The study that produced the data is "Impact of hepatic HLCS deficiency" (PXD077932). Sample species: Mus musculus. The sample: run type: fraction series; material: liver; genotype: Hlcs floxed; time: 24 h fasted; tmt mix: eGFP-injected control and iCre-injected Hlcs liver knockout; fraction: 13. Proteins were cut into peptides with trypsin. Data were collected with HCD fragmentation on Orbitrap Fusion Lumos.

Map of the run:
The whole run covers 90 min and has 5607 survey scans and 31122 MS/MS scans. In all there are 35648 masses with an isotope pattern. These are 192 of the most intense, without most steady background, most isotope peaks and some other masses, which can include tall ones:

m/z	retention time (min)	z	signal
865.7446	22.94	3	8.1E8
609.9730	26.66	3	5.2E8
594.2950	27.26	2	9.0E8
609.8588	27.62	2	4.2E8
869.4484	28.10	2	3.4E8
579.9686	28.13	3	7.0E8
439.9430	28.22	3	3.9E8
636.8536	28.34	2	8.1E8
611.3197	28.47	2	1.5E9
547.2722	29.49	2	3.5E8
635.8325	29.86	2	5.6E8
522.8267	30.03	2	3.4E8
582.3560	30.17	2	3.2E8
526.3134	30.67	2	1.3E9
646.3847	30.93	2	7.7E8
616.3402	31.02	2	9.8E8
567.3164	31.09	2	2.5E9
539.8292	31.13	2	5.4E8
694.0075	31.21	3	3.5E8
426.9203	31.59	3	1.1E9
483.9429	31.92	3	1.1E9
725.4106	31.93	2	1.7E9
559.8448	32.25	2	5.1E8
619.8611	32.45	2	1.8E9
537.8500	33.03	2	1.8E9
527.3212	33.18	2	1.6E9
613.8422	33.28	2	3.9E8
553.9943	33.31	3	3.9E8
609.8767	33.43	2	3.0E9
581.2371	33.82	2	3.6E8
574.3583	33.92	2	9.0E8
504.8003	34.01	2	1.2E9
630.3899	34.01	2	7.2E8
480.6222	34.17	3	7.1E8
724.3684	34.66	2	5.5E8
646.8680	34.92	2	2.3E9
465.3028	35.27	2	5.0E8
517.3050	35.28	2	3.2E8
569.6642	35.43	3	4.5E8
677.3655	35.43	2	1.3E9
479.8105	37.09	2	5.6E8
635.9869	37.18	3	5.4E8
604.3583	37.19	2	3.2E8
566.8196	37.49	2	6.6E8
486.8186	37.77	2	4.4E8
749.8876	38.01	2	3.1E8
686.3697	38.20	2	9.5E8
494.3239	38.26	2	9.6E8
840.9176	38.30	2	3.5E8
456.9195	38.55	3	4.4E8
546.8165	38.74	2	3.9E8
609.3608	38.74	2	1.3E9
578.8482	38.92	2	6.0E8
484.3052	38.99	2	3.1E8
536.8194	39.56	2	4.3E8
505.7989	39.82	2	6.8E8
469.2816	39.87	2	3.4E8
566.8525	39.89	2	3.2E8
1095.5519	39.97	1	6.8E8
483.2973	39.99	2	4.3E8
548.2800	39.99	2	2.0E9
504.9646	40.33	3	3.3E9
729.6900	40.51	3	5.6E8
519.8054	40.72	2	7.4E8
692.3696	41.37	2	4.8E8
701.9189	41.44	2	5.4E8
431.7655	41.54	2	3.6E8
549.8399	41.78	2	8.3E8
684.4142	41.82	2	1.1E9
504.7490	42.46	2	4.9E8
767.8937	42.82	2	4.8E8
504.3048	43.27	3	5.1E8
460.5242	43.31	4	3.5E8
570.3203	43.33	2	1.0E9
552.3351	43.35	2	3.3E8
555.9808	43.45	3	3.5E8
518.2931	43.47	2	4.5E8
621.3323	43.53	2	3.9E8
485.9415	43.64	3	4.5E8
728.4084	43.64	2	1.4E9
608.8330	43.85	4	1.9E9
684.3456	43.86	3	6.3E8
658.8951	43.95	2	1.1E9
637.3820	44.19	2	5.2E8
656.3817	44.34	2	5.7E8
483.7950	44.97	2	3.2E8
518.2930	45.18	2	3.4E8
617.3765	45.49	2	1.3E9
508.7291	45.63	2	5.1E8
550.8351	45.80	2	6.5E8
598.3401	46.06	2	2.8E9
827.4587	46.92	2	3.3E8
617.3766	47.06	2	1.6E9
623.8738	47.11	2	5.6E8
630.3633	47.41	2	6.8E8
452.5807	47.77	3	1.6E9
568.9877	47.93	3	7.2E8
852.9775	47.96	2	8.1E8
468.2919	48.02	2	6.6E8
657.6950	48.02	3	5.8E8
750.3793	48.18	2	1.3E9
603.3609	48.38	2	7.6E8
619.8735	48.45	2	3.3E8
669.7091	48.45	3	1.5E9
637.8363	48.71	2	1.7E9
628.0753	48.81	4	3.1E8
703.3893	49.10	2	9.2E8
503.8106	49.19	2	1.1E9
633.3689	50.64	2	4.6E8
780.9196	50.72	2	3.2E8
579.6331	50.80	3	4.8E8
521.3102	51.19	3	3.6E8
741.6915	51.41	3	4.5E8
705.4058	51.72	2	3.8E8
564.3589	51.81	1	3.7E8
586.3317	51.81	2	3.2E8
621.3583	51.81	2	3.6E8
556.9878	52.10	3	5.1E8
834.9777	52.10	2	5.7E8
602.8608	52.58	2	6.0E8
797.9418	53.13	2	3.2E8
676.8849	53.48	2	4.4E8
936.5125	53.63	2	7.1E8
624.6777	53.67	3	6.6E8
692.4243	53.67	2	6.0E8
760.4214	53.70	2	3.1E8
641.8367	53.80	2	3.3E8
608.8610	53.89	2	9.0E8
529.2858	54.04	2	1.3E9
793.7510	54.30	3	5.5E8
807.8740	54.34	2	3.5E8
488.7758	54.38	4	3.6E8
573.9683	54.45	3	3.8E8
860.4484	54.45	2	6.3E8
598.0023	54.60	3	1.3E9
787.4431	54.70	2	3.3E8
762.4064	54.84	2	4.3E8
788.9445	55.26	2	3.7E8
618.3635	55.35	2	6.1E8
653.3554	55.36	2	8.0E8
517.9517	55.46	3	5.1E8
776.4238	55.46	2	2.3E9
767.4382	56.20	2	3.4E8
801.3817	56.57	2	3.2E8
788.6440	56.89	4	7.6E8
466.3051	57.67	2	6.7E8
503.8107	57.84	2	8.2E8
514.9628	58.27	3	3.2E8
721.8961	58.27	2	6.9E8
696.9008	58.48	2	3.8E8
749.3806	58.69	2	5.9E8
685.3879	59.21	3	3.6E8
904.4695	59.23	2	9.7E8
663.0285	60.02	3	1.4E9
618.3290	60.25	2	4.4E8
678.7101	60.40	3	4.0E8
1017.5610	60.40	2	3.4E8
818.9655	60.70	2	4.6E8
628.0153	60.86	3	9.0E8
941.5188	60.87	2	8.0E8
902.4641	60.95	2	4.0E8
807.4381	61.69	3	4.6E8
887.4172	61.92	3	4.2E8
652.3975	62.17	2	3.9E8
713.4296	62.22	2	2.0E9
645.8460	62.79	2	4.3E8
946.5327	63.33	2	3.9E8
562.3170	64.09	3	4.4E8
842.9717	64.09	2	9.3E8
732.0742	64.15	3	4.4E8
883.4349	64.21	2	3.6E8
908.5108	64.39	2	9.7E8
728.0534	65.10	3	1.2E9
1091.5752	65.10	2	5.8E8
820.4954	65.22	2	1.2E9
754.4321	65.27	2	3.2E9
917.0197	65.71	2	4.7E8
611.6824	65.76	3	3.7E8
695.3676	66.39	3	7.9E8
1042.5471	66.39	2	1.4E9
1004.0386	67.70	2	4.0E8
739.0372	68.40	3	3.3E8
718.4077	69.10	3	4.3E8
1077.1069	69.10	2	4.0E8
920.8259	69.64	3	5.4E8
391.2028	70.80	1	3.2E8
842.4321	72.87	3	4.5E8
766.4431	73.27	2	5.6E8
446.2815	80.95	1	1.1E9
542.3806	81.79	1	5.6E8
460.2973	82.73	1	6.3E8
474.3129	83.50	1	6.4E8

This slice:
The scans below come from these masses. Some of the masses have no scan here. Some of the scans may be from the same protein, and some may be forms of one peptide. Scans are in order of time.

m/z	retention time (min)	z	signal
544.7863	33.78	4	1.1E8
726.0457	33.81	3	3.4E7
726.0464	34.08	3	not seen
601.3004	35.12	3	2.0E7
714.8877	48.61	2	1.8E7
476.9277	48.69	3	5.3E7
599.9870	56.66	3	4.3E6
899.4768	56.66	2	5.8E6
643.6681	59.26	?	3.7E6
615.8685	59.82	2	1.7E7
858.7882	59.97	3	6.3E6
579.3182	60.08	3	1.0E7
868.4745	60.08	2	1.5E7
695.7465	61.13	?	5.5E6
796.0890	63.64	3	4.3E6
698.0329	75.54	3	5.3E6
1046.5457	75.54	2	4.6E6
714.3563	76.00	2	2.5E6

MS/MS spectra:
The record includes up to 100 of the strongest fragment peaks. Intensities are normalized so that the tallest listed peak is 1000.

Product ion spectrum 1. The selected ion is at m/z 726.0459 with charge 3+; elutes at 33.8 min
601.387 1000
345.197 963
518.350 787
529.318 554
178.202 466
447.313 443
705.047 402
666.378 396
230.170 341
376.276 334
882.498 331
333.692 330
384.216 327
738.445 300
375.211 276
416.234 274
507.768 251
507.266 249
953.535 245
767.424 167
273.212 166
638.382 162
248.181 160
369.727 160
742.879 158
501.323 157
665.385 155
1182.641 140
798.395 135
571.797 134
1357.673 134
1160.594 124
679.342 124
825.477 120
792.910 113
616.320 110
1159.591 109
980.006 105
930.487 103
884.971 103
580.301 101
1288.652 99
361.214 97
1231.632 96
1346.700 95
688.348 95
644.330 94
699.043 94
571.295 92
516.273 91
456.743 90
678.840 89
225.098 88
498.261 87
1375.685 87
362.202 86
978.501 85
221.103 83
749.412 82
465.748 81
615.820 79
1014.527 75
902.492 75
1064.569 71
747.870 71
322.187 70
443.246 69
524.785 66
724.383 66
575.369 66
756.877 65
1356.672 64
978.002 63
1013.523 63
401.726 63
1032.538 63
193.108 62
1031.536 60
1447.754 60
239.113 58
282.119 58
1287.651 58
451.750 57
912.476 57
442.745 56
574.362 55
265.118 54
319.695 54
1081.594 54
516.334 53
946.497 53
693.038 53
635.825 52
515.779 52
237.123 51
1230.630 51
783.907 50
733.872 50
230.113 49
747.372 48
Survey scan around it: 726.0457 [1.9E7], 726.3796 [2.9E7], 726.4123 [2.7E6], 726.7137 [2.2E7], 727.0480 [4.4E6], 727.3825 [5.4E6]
Likeliest peptide: (tmt)-N(deam)AIHTYTQAGSHM(ox)AAK(tmt)
Confidence: 99%
Annotated peaks: 221.103 = int HT-H2O | 225.098 = int SH | 230.113 = int TQ | 230.170 = whole tag | 237.123 = int TY-CO | 239.113 = int HT | 265.118 = int TY | 282.119 = int GSH | 322.187 = int AIH | 333.692 = b4^2+ | 345.197 = b1 | 369.727 = y5-CH4SO^2+ | 375.211 = b5-H2O^2+ | 376.276 = y1 | 384.216 = b5^2+ | 401.726 = y5^2+ | 416.234 = b2 | 447.313 = y2 | 456.743 = b6-H2O^2+ | 465.748 = b6^2+ | 501.323 = a3 | 507.266 = b7-H2O^2+ | 507.768 = b7-H2O^2+ 13C | 516.273 = b7^2+ | 518.350 = y3 | 529.318 = b3 | 571.295 = b8-H2O^2+ | 580.301 = b8^2+ | 601.387 = y4-CH4SO | 615.820 = b9^2+ | 616.320 = b9^2+ 13C | 638.382 = a4 | 644.330 = b10^2+ | 665.385 = y4 | 666.378 = b4 | 678.840 = b11-H2O^2+ | 679.342 = b11-H2O^2+ 13C | 738.445 = y5-CH4SO | 747.372 = b12-H2O^2+ | 747.870 = b12-H2O^2+ 13C | 749.412 = b5-H2O | 767.424 = b5 | 825.477 = y6-CH4SO | 882.498 = y7-CH4SO | 902.492 = a6 | 912.476 = b6-H2O | 930.487 = b6 | 946.497 = y7 | 953.535 = y8-CH4SO | 1013.523 = b7-H2O | 1014.527 = b7-H2O 13C | 1031.536 = b7 | 1032.538 = b7 13C | 1081.594 = y9-CH4SO | 1159.591 = b8 | 1160.594 = b8 13C | 1182.641 = y10-CH4SO | 1230.630 = b9 | 1287.651 = b10 | 1356.672 = b11-H2O

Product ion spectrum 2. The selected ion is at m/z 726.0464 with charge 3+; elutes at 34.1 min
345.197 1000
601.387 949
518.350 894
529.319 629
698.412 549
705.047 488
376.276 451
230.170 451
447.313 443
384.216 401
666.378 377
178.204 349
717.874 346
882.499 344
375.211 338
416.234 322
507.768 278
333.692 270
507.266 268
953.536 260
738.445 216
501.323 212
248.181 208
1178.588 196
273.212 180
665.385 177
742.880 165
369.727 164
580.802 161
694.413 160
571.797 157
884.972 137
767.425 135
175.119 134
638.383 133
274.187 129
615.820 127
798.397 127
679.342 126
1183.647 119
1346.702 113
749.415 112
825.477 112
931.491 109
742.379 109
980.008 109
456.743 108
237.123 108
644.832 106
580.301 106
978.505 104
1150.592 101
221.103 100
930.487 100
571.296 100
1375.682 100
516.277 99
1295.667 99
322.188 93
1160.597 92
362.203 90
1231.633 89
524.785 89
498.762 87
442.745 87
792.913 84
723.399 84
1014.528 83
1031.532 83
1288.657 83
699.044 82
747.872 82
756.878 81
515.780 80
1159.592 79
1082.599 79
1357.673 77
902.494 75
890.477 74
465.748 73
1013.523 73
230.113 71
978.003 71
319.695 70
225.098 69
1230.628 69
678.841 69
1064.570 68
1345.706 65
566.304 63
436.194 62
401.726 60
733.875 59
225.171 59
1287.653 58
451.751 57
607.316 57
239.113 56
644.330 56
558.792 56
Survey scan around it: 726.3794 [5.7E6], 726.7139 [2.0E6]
Same precursor as scan 1 and at about the same time. The peaks in common include that scan's b9^2+, b10, b10^2+, y1, y2, y3, y4 and y5^2+.
Likeliest peptide: (tmt)-N(deam)AIHTYTQAGSHM(ox)AAK(tmt)
Confidence: 99%
Annotated peaks: 221.103 = int HT-H2O | 225.098 = int SH | 230.113 = int TQ | 230.170 = whole tag | 239.113 = int HT | 322.188 = int AIH | 333.692 = b4^2+ | 345.197 = b1 | 369.727 = y5-CH4SO^2+ | 375.211 = b5-H2O^2+ | 376.276 = y1 | 384.216 = b5^2+ | 401.726 = y5^2+ | 416.234 = b2 | 447.313 = y2 | 456.743 = b6-H2O^2+ | 465.748 = b6^2+ | 501.323 = a3 | 507.266 = b7-H2O^2+ | 507.768 = b7-H2O^2+ 13C | 516.277 = b7^2+ | 518.350 = y3 | 529.319 = b3 | 571.296 = b8-H2O^2+ | 580.301 = b8^2+ | 601.387 = y4-CH4SO | 615.820 = b9^2+ | 638.383 = a4 | 644.330 = b10^2+ | 665.385 = y4 | 666.378 = b4 | 678.841 = b11-H2O^2+ | 738.445 = y5-CH4SO | 749.415 = b5-H2O | 767.425 = b5 | 825.477 = y6-CH4SO | 882.499 = y7-CH4SO | 902.494 = a6 | 930.487 = b6 | 931.491 = b6 13C | 953.536 = y8-CH4SO | 1013.523 = b7-H2O | 1014.528 = b7-H2O 13C | 1031.532 = b7 | 1159.592 = b8 | 1160.597 = b8 13C | 1230.628 = b9 | 1231.633 = b9 13C | 1287.653 = b10 | 1288.657 = b10 13C | 1345.706 = y11-CH4SO

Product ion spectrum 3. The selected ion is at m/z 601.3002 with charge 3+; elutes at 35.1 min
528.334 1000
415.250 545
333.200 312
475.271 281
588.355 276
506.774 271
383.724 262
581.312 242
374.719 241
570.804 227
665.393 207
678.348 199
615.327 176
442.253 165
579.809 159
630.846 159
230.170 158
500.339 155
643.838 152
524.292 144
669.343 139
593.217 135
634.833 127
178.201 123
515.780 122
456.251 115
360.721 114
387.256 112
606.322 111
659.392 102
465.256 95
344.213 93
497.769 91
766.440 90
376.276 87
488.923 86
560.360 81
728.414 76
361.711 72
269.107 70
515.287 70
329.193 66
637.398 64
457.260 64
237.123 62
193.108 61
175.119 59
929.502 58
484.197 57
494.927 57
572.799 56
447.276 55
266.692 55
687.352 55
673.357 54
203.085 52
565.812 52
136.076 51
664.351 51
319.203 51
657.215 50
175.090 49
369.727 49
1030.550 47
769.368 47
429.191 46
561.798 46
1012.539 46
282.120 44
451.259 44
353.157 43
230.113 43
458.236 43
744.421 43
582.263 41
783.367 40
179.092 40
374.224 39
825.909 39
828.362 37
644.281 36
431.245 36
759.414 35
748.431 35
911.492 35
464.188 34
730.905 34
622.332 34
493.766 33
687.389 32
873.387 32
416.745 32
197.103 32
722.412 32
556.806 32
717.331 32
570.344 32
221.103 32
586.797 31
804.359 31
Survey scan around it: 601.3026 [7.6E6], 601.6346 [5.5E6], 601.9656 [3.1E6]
Likeliest peptide: (tmt)-NAIHTYTQAGSHMAA
Confidence: 99%
Annotated peaks: 136.076 = Y immonium | 175.090 = int MA-CO | 203.085 = int MA | 230.113 = int TQ | 230.170 = whole tag | 269.107 = int HM | 282.120 = int GSH | 333.200 = b4^2+ | 344.213 = b1 | 353.157 = int AGSH | 374.719 = b5-H2O^2+ | 383.724 = b5^2+ | 387.256 = a2 | 415.250 = b2 | 429.191 = y4 | 456.251 = b6-H2O^2+ | 465.256 = b6^2+ | 500.339 = a3 | 506.774 = b7-H2O^2+ | 515.780 = b7^2+ | 528.334 = b3 | 570.804 = b8-H2O^2+ | 579.809 = b8^2+ | 606.322 = b9-H2O^2+ | 615.327 = b9^2+ | 634.833 = b10-H2O^2+ | 637.398 = a4 | 643.838 = b10^2+ | 644.281 = y7 | 665.393 = b4 | 678.348 = b11-H2O^2+ | 687.352 = b11^2+ | 748.431 = b5-H2O | 766.440 = b5 | 873.387 = y9 | 911.492 = b6-H2O | 929.502 = b6 | 1012.539 = b7-H2O | 1030.550 = b7

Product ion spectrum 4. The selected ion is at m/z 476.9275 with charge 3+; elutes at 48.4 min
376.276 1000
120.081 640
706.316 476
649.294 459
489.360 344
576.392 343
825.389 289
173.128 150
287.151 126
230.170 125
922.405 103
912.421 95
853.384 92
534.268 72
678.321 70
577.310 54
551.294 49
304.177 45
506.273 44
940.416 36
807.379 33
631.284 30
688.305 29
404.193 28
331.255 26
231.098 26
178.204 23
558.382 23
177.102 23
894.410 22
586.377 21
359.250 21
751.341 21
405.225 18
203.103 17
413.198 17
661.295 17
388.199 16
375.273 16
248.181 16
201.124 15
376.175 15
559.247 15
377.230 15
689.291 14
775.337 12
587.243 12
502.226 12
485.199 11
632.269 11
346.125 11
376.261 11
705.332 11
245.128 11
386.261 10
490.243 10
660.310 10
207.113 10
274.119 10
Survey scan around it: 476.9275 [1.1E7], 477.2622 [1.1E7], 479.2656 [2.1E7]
Likeliest peptide: FRTEDGFSLK(tmt)
Confidence: 99%
Annotated peaks: 120.081 = F immonium | 173.128 = int SL-CO | 201.124 = int SL | 203.103 = int TE-CO | 230.170 = whole tag | 231.098 = int TE | 287.151 = b2-NH3 | 304.177 = b2 | 346.125 = int TED | 359.250 = y1-NH3 | 376.276 = y1 | 377.230 = a3 | 388.199 = b3-NH3 | 405.225 = b3 | 489.360 = y2 | 502.226 = int RTED | 506.273 = a4 | 534.268 = b4 | 558.382 = y3-H2O | 576.392 = y3 | 631.284 = b5-H2O | 632.269 = b5-NH3 | 649.294 = b5 | 678.321 = a6 | 688.305 = b6-H2O | 689.291 = b6-NH3 | 706.316 = b6 | 825.389 = a7 | 853.384 = b7 | 912.421 = a8 | 922.405 = b8-H2O | 940.416 = b8

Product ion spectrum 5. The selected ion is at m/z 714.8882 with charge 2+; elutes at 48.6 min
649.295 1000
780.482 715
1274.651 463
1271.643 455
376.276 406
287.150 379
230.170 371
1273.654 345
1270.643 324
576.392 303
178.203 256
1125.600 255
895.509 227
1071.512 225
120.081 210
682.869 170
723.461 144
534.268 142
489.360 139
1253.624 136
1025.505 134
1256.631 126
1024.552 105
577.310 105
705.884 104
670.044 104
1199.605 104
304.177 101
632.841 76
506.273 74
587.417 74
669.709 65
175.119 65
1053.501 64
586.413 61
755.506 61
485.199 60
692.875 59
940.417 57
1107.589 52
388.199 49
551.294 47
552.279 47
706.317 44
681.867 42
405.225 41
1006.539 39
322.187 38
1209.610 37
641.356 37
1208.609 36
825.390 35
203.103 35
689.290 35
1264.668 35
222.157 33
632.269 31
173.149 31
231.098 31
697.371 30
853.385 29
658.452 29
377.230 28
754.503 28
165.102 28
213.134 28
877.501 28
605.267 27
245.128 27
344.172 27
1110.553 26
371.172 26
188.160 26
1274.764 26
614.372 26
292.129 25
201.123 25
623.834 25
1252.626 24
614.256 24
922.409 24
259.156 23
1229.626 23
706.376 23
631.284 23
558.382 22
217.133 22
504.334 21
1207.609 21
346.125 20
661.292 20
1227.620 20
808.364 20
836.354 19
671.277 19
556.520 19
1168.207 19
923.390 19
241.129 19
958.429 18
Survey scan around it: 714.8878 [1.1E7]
Same neutral mass as scan 4, at another charge and at about the same time. Shared peaks include scan 4's b4, b5, b6, b7, b8, y1, y2 and y3.
Likeliest peptide: FRTEDGFSLK(tmt)
Confidence: 99%
Annotated peaks: 120.081 = F immonium | 201.123 = int SL | 203.103 = int TE-CO | 230.170 = whole tag | 231.098 = int TE | 287.150 = b2-NH3 | 292.129 = int GFS | 304.177 = b2 | 346.125 = int TED | 376.276 = y1 | 377.230 = a3 | 388.199 = b3-NH3 | 405.225 = b3 | 489.360 = y2 | 506.273 = a4 | 534.268 = b4 | 558.382 = y3-H2O | 576.392 = y3 | 631.284 = b5-H2O | 632.269 = b5-NH3 | 632.841 = y9-NH3^2+ | 641.356 = y9^2+ | 649.295 = b5 | 689.290 = b6-NH3 | 705.884 = prec-H2O^2+ | 706.317 = b6 | 706.376 = prec-NH3^2+ | 723.461 = y4 | 780.482 = y5 | 825.390 = a7 | 836.354 = b7-NH3 | 853.385 = b7 | 877.501 = y6-H2O | 895.509 = y6 | 922.409 = b8-H2O | 923.390 = b8-NH3 | 940.417 = b8 | 1006.539 = y7-H2O | 1024.552 = y7 | 1025.505 = a9 | 1053.501 = b9 | 1107.589 = y8-H2O | 1125.600 = y8 | 1264.668 = y9-NH3

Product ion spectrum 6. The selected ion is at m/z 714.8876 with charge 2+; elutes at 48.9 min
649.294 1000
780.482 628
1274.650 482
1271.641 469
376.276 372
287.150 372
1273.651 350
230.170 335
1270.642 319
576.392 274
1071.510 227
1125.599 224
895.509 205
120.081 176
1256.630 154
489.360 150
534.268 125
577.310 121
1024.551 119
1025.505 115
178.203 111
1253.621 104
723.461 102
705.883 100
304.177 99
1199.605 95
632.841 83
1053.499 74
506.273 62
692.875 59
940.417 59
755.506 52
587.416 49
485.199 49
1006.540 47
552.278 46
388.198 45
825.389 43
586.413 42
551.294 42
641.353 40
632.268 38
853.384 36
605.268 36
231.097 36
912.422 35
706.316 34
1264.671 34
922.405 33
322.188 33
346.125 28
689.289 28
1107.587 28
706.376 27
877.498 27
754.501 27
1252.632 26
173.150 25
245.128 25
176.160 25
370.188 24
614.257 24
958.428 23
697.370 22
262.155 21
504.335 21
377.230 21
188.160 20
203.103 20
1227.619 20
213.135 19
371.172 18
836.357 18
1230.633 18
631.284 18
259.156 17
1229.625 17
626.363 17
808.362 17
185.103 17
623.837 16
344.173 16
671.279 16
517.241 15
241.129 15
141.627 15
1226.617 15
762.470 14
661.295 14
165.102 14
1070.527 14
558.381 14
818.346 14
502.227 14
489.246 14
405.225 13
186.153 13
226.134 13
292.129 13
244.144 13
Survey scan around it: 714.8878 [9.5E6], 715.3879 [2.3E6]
The same neutral mass as scan 4, at another charge and at about the same time. Shared peaks include that scan's b4, b5, b6, b7, b8, y1, y2 and y3.
Likeliest peptide: FRTEDGFSLK(tmt)
Confidence: 99%
Annotated peaks: 120.081 = F immonium | 203.103 = int TE-CO | 230.170 = whole tag | 231.097 = int TE | 287.150 = b2-NH3 | 292.129 = int GFS | 304.177 = b2 | 346.125 = int TED | 376.276 = y1 | 377.230 = a3 | 388.198 = b3-NH3 | 405.225 = b3 | 489.360 = y2 | 502.227 = int RTED | 506.273 = a4 | 517.241 = b4-NH3 | 534.268 = b4 | 558.381 = y3-H2O | 576.392 = y3 | 631.284 = b5-H2O | 632.268 = b5-NH3 | 632.841 = y9-NH3^2+ | 641.353 = y9^2+ | 649.294 = b5 | 689.289 = b6-NH3 | 705.883 = prec-H2O^2+ | 706.316 = b6 | 706.376 = prec-NH3^2+ | 723.461 = y4 | 762.470 = y5-H2O | 780.482 = y5 | 825.389 = a7 | 836.357 = b7-NH3 | 853.384 = b7 | 877.498 = y6-H2O | 895.509 = y6 | 912.422 = a8 | 922.405 = b8-H2O | 940.417 = b8 | 1006.540 = y7-H2O | 1024.551 = y7 | 1025.505 = a9 | 1053.499 = b9 | 1107.587 = y8-H2O | 1125.599 = y8 | 1264.671 = y9-NH3

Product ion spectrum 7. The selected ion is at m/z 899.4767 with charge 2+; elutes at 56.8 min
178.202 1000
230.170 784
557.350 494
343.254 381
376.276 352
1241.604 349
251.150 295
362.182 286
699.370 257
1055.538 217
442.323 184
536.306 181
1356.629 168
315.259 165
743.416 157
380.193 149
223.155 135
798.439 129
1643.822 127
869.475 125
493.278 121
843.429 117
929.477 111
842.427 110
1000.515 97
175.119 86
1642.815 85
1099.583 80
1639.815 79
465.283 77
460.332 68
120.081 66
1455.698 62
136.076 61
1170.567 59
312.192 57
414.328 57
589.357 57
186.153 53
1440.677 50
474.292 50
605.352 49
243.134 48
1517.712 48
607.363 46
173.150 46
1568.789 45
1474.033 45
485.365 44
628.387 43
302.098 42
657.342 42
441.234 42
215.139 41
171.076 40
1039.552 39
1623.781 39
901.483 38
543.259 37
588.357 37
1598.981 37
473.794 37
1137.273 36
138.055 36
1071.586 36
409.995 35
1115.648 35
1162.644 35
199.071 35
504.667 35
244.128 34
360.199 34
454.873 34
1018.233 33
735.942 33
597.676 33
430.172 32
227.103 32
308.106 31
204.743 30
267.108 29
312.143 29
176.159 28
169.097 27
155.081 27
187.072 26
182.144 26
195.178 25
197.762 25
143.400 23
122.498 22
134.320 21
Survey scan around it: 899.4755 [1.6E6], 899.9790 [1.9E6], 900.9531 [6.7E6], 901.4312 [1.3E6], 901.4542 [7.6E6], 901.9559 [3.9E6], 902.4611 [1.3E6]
Likeliest peptide: (tmt)-LVN(deam)ADGEAVYC(cam)K(tmt)
Confidence: 99%
Annotated peaks: 136.076 = Y immonium | 230.170 = whole tag | 302.098 = int N(deam)AD | 315.259 = a1 | 343.254 = b1 | 376.276 = y1 | 414.328 = a2 | 442.323 = b2 | 536.306 = y2 | 557.350 = b3 | 628.387 = b4 | 699.370 = y3 | 743.416 = b5 | 798.439 = y4 | 869.475 = y5 | 901.483 = a7 | 929.477 = b7 | 1000.515 = b8 | 1055.538 = y7 | 1071.586 = a9 | 1099.583 = b9 | 1170.567 = y8 | 1241.604 = y9 | 1356.629 = y10 | 1455.698 = y11

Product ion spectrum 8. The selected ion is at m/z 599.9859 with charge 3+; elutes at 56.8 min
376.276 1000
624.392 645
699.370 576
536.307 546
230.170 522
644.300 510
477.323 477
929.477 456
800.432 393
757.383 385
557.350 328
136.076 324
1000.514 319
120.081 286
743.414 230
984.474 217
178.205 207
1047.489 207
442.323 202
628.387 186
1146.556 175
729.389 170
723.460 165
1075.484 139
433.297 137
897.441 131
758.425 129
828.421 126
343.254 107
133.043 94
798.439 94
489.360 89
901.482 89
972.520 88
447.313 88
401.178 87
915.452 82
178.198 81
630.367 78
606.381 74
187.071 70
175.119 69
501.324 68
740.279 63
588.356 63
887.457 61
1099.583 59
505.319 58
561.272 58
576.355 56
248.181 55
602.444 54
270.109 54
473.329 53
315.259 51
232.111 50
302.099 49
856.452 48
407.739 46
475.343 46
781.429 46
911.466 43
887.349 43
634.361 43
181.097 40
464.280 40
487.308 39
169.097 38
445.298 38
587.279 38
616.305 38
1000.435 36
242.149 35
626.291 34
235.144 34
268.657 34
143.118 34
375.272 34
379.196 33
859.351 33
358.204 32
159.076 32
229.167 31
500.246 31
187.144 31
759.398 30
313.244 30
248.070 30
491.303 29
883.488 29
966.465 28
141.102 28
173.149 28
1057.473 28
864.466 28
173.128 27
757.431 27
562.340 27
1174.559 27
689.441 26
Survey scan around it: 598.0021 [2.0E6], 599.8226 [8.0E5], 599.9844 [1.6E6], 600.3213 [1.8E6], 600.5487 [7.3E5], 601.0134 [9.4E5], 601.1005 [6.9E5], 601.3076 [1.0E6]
Same neutral mass as scan 7, at another charge and at about the same time. The peaks in common include that scan's b5, b7, b8, b9, y1, y2, y3 and y4.
Likeliest peptide: (tmt)-LVN(deam)ADGEAVYC(cam)K(tmt)
Confidence: 99%
Annotated peaks: 133.043 = C(cam) immonium | 136.076 = Y immonium | 230.170 = whole tag | 268.657 = y2^2+ | 302.099 = int N(deam)AD | 315.259 = a1 | 343.254 = b1 | 376.276 = y1 | 442.323 = b2 | 536.307 = y2 | 557.350 = b3 | 628.387 = b4 | 699.370 = y3 | 743.414 = b5 | 798.439 = y4 | 800.432 = b6 | 901.482 = a7 | 911.466 = b7-H2O | 929.477 = b7 | 972.520 = a8 | 1000.514 = b8 | 1099.583 = b9

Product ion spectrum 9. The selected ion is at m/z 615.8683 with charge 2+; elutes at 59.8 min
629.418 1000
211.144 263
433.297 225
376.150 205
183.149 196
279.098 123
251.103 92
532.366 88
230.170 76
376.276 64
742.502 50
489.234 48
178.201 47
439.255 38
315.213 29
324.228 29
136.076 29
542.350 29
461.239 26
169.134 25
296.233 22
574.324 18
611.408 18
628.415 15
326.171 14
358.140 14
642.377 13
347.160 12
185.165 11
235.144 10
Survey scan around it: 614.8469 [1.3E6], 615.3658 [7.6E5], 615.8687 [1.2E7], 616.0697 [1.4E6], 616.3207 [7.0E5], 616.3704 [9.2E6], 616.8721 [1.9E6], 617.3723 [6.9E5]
Likeliest peptide: DYPLIPVGK(tmt)
Confidence: 99%
Annotated peaks: 136.076 = Y immonium | 183.149 = int PL-CO | 211.144 = int PL | 230.170 = whole tag | 251.103 = a2 | 279.098 = b2 | 315.213 = y4^2+ | 324.228 = int PLI | 358.140 = b3-H2O | 376.150 = b3 | 376.276 = y1 | 433.297 = y2 | 461.239 = a4 | 489.234 = b4 | 532.366 = y3 | 611.408 = y4-H2O | 629.418 = y4 | 742.502 = y5

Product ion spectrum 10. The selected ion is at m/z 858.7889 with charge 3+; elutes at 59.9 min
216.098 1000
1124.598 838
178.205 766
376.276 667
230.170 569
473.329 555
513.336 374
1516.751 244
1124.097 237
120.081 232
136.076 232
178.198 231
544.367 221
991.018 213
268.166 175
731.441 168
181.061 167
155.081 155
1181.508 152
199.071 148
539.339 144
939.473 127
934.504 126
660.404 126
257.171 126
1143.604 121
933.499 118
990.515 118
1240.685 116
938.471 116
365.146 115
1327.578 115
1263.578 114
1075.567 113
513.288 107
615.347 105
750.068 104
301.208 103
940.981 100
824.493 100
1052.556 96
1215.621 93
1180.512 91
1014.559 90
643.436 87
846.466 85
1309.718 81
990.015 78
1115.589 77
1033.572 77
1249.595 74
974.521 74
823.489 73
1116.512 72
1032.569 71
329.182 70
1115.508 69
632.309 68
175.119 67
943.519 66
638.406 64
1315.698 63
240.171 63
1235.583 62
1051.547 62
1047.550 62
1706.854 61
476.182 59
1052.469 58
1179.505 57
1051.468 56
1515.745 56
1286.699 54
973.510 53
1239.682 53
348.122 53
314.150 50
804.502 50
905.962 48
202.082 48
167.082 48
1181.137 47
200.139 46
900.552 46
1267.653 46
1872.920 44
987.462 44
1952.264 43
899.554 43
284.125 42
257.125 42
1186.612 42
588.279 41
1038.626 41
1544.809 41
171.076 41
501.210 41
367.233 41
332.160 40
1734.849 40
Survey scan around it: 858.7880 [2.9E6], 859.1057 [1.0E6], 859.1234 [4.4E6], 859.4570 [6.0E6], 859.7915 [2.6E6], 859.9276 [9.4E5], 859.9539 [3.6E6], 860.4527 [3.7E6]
Likeliest peptide: SQLPGIVAGGRDDLYVSDAFHK(tmt)
Confidence: 90%
Annotated peaks: 120.081 = F immonium | 136.076 = Y immonium | 199.071 = b2-NH3 | 216.098 = b2 | 230.170 = whole tag | 257.171 = y2^2+ | 268.166 = int LPG | 329.182 = b3 | 367.233 = int PGIV | 376.276 = y1 | 513.336 = y2 | 660.404 = y3 | 731.441 = y4 | 846.466 = y5 | 933.499 = y6 | 934.504 = y6 13C | 990.015 = y16^2+ | 990.515 = y16^2+ 13C | 991.018 = y16^2+ 13C2 | 1014.559 = y7-H2O | 1032.569 = y7 | 1033.572 = y7 13C

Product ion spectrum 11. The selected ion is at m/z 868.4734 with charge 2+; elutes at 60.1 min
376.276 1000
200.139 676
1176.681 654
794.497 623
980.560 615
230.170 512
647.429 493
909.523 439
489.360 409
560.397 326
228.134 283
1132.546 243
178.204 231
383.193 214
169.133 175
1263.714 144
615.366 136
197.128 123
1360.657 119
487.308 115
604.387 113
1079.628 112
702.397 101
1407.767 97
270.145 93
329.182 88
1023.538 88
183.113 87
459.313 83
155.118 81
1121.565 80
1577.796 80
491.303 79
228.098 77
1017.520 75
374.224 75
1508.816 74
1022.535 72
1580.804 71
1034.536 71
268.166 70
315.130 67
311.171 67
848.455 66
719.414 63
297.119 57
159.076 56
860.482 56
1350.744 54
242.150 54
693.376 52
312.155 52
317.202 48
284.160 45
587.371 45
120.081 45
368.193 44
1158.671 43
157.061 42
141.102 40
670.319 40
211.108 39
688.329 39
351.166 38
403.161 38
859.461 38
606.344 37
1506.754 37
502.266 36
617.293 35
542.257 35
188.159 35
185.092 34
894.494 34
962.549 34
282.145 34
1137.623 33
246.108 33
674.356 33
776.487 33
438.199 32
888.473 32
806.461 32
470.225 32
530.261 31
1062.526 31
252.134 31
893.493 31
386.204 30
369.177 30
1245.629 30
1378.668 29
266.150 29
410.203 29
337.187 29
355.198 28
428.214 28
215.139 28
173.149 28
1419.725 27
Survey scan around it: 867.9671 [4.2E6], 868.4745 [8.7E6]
Likeliest peptide: NITGSSPVADFSAIK(tmt)
Confidence: 99%
Annotated peaks: 120.081 = F immonium | 159.076 = int TG | 169.133 = int PV-CO | 185.092 = int SP | 197.128 = int PV | 200.139 = a2 | 211.108 = b2-NH3 | 215.139 = int IT | 228.098 = int TGS-H2O | 228.134 = b2 | 230.170 = whole tag | 246.108 = int TGS | 266.150 = int SPV-H2O | 268.166 = int PVA | 284.160 = int SPV | 311.171 = b3-H2O | 312.155 = b3-NH3 | 329.182 = b3 | 355.198 = int SPVA | 368.193 = b4-H2O | 369.177 = b4-NH3 | 376.276 = y1 | 383.193 = int PVAD | 386.204 = b4 | 489.360 = y2 | 530.261 = int PVADF | 542.257 = b6-H2O | 560.397 = y3 | 617.293 = int PVADFS | 647.429 = y4 | 776.487 = y5-H2O | 794.497 = y5 | 909.523 = y6 | 962.549 = y7-H2O | 980.560 = y7 | 1079.628 = y8 | 1158.671 = y9-H2O | 1176.681 = y9 | 1263.714 = y10 | 1350.744 = y11 | 1407.767 = y12 | 1508.816 = y13

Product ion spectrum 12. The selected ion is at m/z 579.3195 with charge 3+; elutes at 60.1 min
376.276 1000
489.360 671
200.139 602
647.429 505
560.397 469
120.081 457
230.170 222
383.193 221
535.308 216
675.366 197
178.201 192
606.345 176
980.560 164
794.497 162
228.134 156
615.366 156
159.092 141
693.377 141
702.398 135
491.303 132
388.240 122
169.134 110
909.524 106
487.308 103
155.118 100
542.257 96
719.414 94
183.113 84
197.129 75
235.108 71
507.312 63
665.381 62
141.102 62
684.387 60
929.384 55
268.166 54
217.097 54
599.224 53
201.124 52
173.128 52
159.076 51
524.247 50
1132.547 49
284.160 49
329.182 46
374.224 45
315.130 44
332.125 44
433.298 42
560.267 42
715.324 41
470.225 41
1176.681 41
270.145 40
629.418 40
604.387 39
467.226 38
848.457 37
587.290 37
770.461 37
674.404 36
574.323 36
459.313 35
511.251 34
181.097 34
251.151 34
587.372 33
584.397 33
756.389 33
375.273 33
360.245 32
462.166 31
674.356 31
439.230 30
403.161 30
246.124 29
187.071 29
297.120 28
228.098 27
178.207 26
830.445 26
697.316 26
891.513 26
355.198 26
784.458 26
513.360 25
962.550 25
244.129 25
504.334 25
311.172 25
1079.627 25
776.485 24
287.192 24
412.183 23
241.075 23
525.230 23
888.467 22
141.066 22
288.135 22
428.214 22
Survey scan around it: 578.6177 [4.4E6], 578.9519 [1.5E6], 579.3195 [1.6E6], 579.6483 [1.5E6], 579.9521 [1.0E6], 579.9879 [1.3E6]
The same neutral mass as scan 11, at another charge and at about the same time. Shared peaks include scan 11's y2, y3, y4, y5, y6, y7, y8 and y9.
Likeliest peptide: NITGSSPVADFSAIK(tmt)
Confidence: 99%
Annotated peaks: 120.081 = F immonium | 141.066 = int TG-H2O | 159.076 = int TG | 169.134 = int PV-CO | 187.071 = int AD | 197.129 = int PV | 200.139 = a2 | 217.097 = int FS-H2O | 228.134 = b2 | 230.170 = whole tag | 235.108 = int FS | 268.166 = int PVA | 284.160 = int SPV | 311.172 = b3-H2O | 329.182 = b3 | 355.198 = int SPVA | 376.276 = y1 | 383.193 = int PVAD | 489.360 = y2 | 542.257 = b6-H2O | 560.267 = b6 | 560.397 = y3 | 629.418 = y4-H2O | 647.429 = y4 | 756.389 = b8 | 776.485 = y5-H2O | 794.497 = y5 | 891.513 = y6-H2O | 909.524 = y6 | 962.550 = y7-H2O | 980.560 = y7 | 1079.627 = y8 | 1176.681 = y9

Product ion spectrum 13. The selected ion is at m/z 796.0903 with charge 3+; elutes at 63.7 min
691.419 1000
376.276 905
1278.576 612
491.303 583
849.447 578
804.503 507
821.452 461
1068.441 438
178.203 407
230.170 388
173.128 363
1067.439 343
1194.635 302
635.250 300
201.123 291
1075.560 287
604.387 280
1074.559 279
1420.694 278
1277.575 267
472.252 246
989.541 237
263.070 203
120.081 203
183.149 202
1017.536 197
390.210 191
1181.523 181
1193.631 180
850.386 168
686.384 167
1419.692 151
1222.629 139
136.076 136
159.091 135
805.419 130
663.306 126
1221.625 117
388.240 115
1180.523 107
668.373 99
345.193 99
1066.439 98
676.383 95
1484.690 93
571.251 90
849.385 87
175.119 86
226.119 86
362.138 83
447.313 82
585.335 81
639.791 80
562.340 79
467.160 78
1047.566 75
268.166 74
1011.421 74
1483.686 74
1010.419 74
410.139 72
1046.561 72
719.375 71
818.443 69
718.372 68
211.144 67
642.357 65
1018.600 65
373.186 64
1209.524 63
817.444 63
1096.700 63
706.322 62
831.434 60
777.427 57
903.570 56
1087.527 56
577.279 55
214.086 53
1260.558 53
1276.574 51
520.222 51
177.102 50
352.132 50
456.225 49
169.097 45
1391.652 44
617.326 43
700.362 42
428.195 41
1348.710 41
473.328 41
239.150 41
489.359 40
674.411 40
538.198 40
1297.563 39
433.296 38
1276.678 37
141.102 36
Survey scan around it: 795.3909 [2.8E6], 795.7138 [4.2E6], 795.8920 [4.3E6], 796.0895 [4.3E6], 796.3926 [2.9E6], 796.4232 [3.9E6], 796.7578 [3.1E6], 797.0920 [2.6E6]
Likeliest peptide: VRTDITYPAGFM(ox)DVISIDK(tmt)
Confidence: 99%
Annotated peaks: 120.081 = b2-NH3^2+ | 136.076 = Y immonium | 226.119 = int PAG | 230.170 = whole tag | 239.150 = b2-NH3 | 352.132 = int GFM(ox) | 362.138 = int M(ox)DV | 373.186 = int RTD | 376.276 = y1 | 410.139 = int FM(ox)D | 467.160 = int GFM(ox)D | 472.252 = b4 | 491.303 = y2 | 520.222 = int PAGFM(ox) | 585.335 = b5 | 604.387 = y3 | 635.250 = int PAGFM(ox)D | 668.373 = b6-H2O | 686.384 = b6 | 691.419 = y4 | 804.503 = y5 | 821.452 = a7 | 831.434 = b7-H2O | 849.447 = b7 | 903.570 = y6 | 989.541 = a9 | 1017.536 = b9 | 1018.600 = y7 | 1046.561 = a10 | 1047.566 = a10 13C | 1074.559 = b10 | 1075.560 = b10 13C | 1193.631 = prec^2+ | 1221.625 = b11 | 1222.629 = b11 13C | 1419.692 = b13-CH4SO | 1483.686 = b13 | 1484.690 = b13 13C

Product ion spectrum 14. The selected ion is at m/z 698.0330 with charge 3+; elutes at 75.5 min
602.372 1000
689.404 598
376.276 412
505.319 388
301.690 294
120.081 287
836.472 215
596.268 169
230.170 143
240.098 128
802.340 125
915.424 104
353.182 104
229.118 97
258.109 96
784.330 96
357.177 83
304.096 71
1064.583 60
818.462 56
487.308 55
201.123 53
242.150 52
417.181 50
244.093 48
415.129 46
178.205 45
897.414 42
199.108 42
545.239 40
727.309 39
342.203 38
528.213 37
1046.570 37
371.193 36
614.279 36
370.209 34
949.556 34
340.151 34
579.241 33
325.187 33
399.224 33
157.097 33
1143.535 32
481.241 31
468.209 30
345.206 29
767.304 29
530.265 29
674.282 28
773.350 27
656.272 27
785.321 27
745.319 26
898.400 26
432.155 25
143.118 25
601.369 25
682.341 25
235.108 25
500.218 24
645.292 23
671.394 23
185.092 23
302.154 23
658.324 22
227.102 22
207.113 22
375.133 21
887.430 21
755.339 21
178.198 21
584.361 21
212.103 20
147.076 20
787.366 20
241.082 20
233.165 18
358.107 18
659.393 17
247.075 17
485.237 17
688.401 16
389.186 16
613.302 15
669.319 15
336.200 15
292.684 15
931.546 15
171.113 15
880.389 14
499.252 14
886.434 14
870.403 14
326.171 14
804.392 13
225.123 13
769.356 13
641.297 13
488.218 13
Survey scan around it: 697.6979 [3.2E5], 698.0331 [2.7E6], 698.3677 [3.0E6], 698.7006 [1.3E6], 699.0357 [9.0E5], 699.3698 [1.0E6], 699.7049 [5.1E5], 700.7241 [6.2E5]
Likeliest peptide: EQLQDMGLIDLFSPEK(tmt)
Confidence: 99%
Annotated peaks: 120.081 = F immonium | 143.118 = int GL-CO | 157.097 = int SP-CO | 171.113 = int GL | 185.092 = int SP | 199.108 = int PE-CO | 201.123 = int ID-CO | 207.113 = int FS-CO | 227.102 = int PE | 229.118 = int ID | 230.170 = whole tag | 235.108 = int FS | 240.098 = b2-H2O | 241.082 = b2-NH3 | 242.150 = int QL | 244.093 = int QD | 247.075 = int DM | 258.109 = b2 | 292.684 = y3-H2O^2+ | 301.690 = y3^2+ | 302.154 = int MGL | 304.096 = int DMG | 336.200 = y4-H2O^2+ | 342.203 = int LID | 345.206 = y4^2+ | 353.182 = b3-H2O | 357.177 = int LQD | 370.209 = int QLQ | 371.193 = b3 | 375.133 = int QDM | 376.276 = y1 | 399.224 = int GLID | 417.181 = int DMGL | 432.155 = int QDMG | 481.241 = b4-H2O | 485.237 = int QLQD | 487.308 = y2-H2O | 488.218 = int LQDM | 499.252 = b4 | 505.319 = y2 | 584.361 = y3-H2O | 596.268 = b5-H2O | 602.372 = y3 | 614.279 = b5 | 671.394 = y4-H2O | 689.404 = y4 | 727.309 = b6-H2O | 745.319 = b6 | 784.330 = b7-H2O | 785.321 = b7-NH3 | 802.340 = b7 | 818.462 = y5-H2O | 836.472 = y5 | 887.430 = a8 | 897.414 = b8-H2O | 898.400 = b8-NH3 | 915.424 = b8 | 931.546 = y6-H2O | 949.556 = y6 | 1046.570 = y7-H2O | 1064.583 = y7 | 1143.535 = b10

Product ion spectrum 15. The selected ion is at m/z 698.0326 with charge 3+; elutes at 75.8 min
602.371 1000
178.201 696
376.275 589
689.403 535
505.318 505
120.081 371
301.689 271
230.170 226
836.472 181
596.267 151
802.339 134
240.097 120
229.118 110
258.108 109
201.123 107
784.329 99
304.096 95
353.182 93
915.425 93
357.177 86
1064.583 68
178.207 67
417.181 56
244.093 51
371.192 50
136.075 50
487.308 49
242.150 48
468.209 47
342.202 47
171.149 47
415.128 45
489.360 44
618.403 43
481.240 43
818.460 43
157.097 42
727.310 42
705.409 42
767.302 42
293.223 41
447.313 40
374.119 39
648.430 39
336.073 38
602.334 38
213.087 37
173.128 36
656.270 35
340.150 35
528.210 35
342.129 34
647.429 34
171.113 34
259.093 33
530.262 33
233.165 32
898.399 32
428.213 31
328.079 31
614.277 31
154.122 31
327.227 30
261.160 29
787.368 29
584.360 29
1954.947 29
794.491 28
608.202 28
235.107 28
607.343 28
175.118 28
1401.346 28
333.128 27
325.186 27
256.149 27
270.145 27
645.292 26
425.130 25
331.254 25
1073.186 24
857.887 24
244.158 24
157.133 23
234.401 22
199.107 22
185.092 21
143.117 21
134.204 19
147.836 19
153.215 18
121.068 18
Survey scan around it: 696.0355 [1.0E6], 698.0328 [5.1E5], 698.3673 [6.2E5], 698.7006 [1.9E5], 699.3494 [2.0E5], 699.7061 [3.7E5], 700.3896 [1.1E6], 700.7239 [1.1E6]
The same precursor as scan 14 and at about the same time. Shared peaks include that scan's b8, y1, y2, y3, y3^2+, y4, y5 and y7.
Likeliest peptide: EQLQDMGLIDLFSPEK(tmt)
Confidence: 99%
Annotated peaks: 120.081 = F immonium | 143.117 = int GL-CO | 157.097 = int SP-CO | 171.113 = int GL | 185.092 = int SP | 201.123 = int ID-CO | 229.118 = int ID | 230.170 = whole tag | 233.165 = int LF-CO | 235.107 = int FS | 240.097 = b2-H2O | 242.150 = int QL | 244.093 = int QD | 244.158 = y2-H2O^2+ | 258.108 = b2 | 261.160 = int LF | 301.689 = y3^2+ | 304.096 = int DMG | 342.202 = int LID | 353.182 = b3-H2O | 357.177 = int LQD | 371.192 = b3 | 376.275 = y1 | 417.181 = int DMGL | 481.240 = b4-H2O | 487.308 = y2-H2O | 505.318 = y2 | 584.360 = y3-H2O | 596.267 = b5-H2O | 602.371 = y3 | 614.277 = b5 | 689.403 = y4 | 727.310 = b6-H2O | 784.329 = b7-H2O | 802.339 = b7 | 818.460 = y5-H2O | 836.472 = y5 | 898.399 = b8-NH3 | 915.425 = b8 | 1064.583 = y7

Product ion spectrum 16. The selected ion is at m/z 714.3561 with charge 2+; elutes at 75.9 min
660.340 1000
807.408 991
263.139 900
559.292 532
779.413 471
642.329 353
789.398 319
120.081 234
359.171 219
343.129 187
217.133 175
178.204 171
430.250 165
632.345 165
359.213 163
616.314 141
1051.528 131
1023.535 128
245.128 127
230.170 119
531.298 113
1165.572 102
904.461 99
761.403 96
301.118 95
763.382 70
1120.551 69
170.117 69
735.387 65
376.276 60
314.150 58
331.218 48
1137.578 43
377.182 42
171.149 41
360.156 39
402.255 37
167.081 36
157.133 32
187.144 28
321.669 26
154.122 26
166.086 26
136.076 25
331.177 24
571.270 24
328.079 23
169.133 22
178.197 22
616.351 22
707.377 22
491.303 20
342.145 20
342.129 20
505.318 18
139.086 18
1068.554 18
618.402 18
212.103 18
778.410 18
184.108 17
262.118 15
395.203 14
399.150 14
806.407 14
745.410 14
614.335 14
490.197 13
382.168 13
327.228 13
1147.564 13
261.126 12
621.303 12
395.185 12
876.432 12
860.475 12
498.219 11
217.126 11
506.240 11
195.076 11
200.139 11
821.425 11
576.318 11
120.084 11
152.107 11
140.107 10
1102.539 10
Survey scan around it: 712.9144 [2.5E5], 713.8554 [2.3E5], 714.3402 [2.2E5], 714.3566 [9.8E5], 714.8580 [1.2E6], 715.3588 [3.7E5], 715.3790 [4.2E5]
Likeliest peptide: (tmt)-EAETFPFNPF
Confidence: 99%
Annotated peaks: 120.081 = F immonium | 166.086 = y1 | 184.108 = int NP-CO | 212.103 = int NP | 230.170 = whole tag | 245.128 = y2-H2O | 262.118 = int FN | 263.139 = y2 | 331.218 = a1 | 359.171 = y3-H2O | 359.213 = b1 | 360.156 = y3-NH3 | 377.182 = y3 | 402.255 = a2 | 430.250 = b2 | 506.240 = y4-H2O | 531.298 = a3 | 559.292 = b3 | 621.303 = y5 | 632.345 = a4 | 642.329 = b4-H2O | 660.340 = b4 | 779.413 = a5 | 789.398 = b5-H2O | 807.408 = b5 | 904.461 = b6 | 1023.535 = a7 | 1051.528 = b7 | 1137.578 = a8 | 1147.564 = b8-H2O | 1165.572 = b8

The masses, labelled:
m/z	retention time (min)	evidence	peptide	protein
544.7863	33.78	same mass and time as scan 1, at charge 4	(tmt)-N(deam)AIHTYTQAGSHM(ox)AAK(tmt)	Cat
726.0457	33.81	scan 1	(tmt)-N(deam)AIHTYTQAGSHM(ox)AAK(tmt)	Cat
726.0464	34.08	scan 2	(tmt)-N(deam)AIHTYTQAGSHM(ox)AAK(tmt)	Cat
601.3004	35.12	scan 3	(tmt)-NAIHTYTQAGSHMAA	Cat
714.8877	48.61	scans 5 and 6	FRTEDGFSLK(tmt)	Serpinc1
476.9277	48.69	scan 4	FRTEDGFSLK(tmt)	Serpinc1
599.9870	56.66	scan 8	(tmt)-LVN(deam)ADGEAVYC(cam)K(tmt)	Cat
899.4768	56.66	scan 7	(tmt)-LVN(deam)ADGEAVYC(cam)K(tmt)	Cat
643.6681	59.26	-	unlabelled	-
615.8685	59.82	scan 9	DYPLIPVGK(tmt)	Cat
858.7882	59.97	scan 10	SQLPGIVAGGRDDLYVSDAFHK(tmt)	Serpinc1
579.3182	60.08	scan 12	NITGSSPVADFSAIK(tmt)	Eps15
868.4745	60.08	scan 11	NITGSSPVADFSAIK(tmt)	Eps15
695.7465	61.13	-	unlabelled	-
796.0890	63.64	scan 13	VRTDITYPAGFM(ox)DVISIDK(tmt)	Rps4x
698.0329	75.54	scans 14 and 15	EQLQDMGLIDLFSPEK(tmt)	Serpinc1
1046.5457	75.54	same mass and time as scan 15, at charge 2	EQLQDMGLIDLFSPEK(tmt)	Serpinc1
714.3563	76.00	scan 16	(tmt)-EAETFPFNPF	Cat

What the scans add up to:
- Scans 1, 2, 3, 7, 8, 9 and 16: 5 peptides of Catalase (Cat, P24270). These scans cover residues 222-233, 288-297, 307-315 and 507-522 of its 527 residues.
- Scans 4, 5, 6, 10, 14 and 15: 3 peptides of Antithrombin-III (Serpinc1, P32261). These scans cover residues 356-403 of its 465 residues.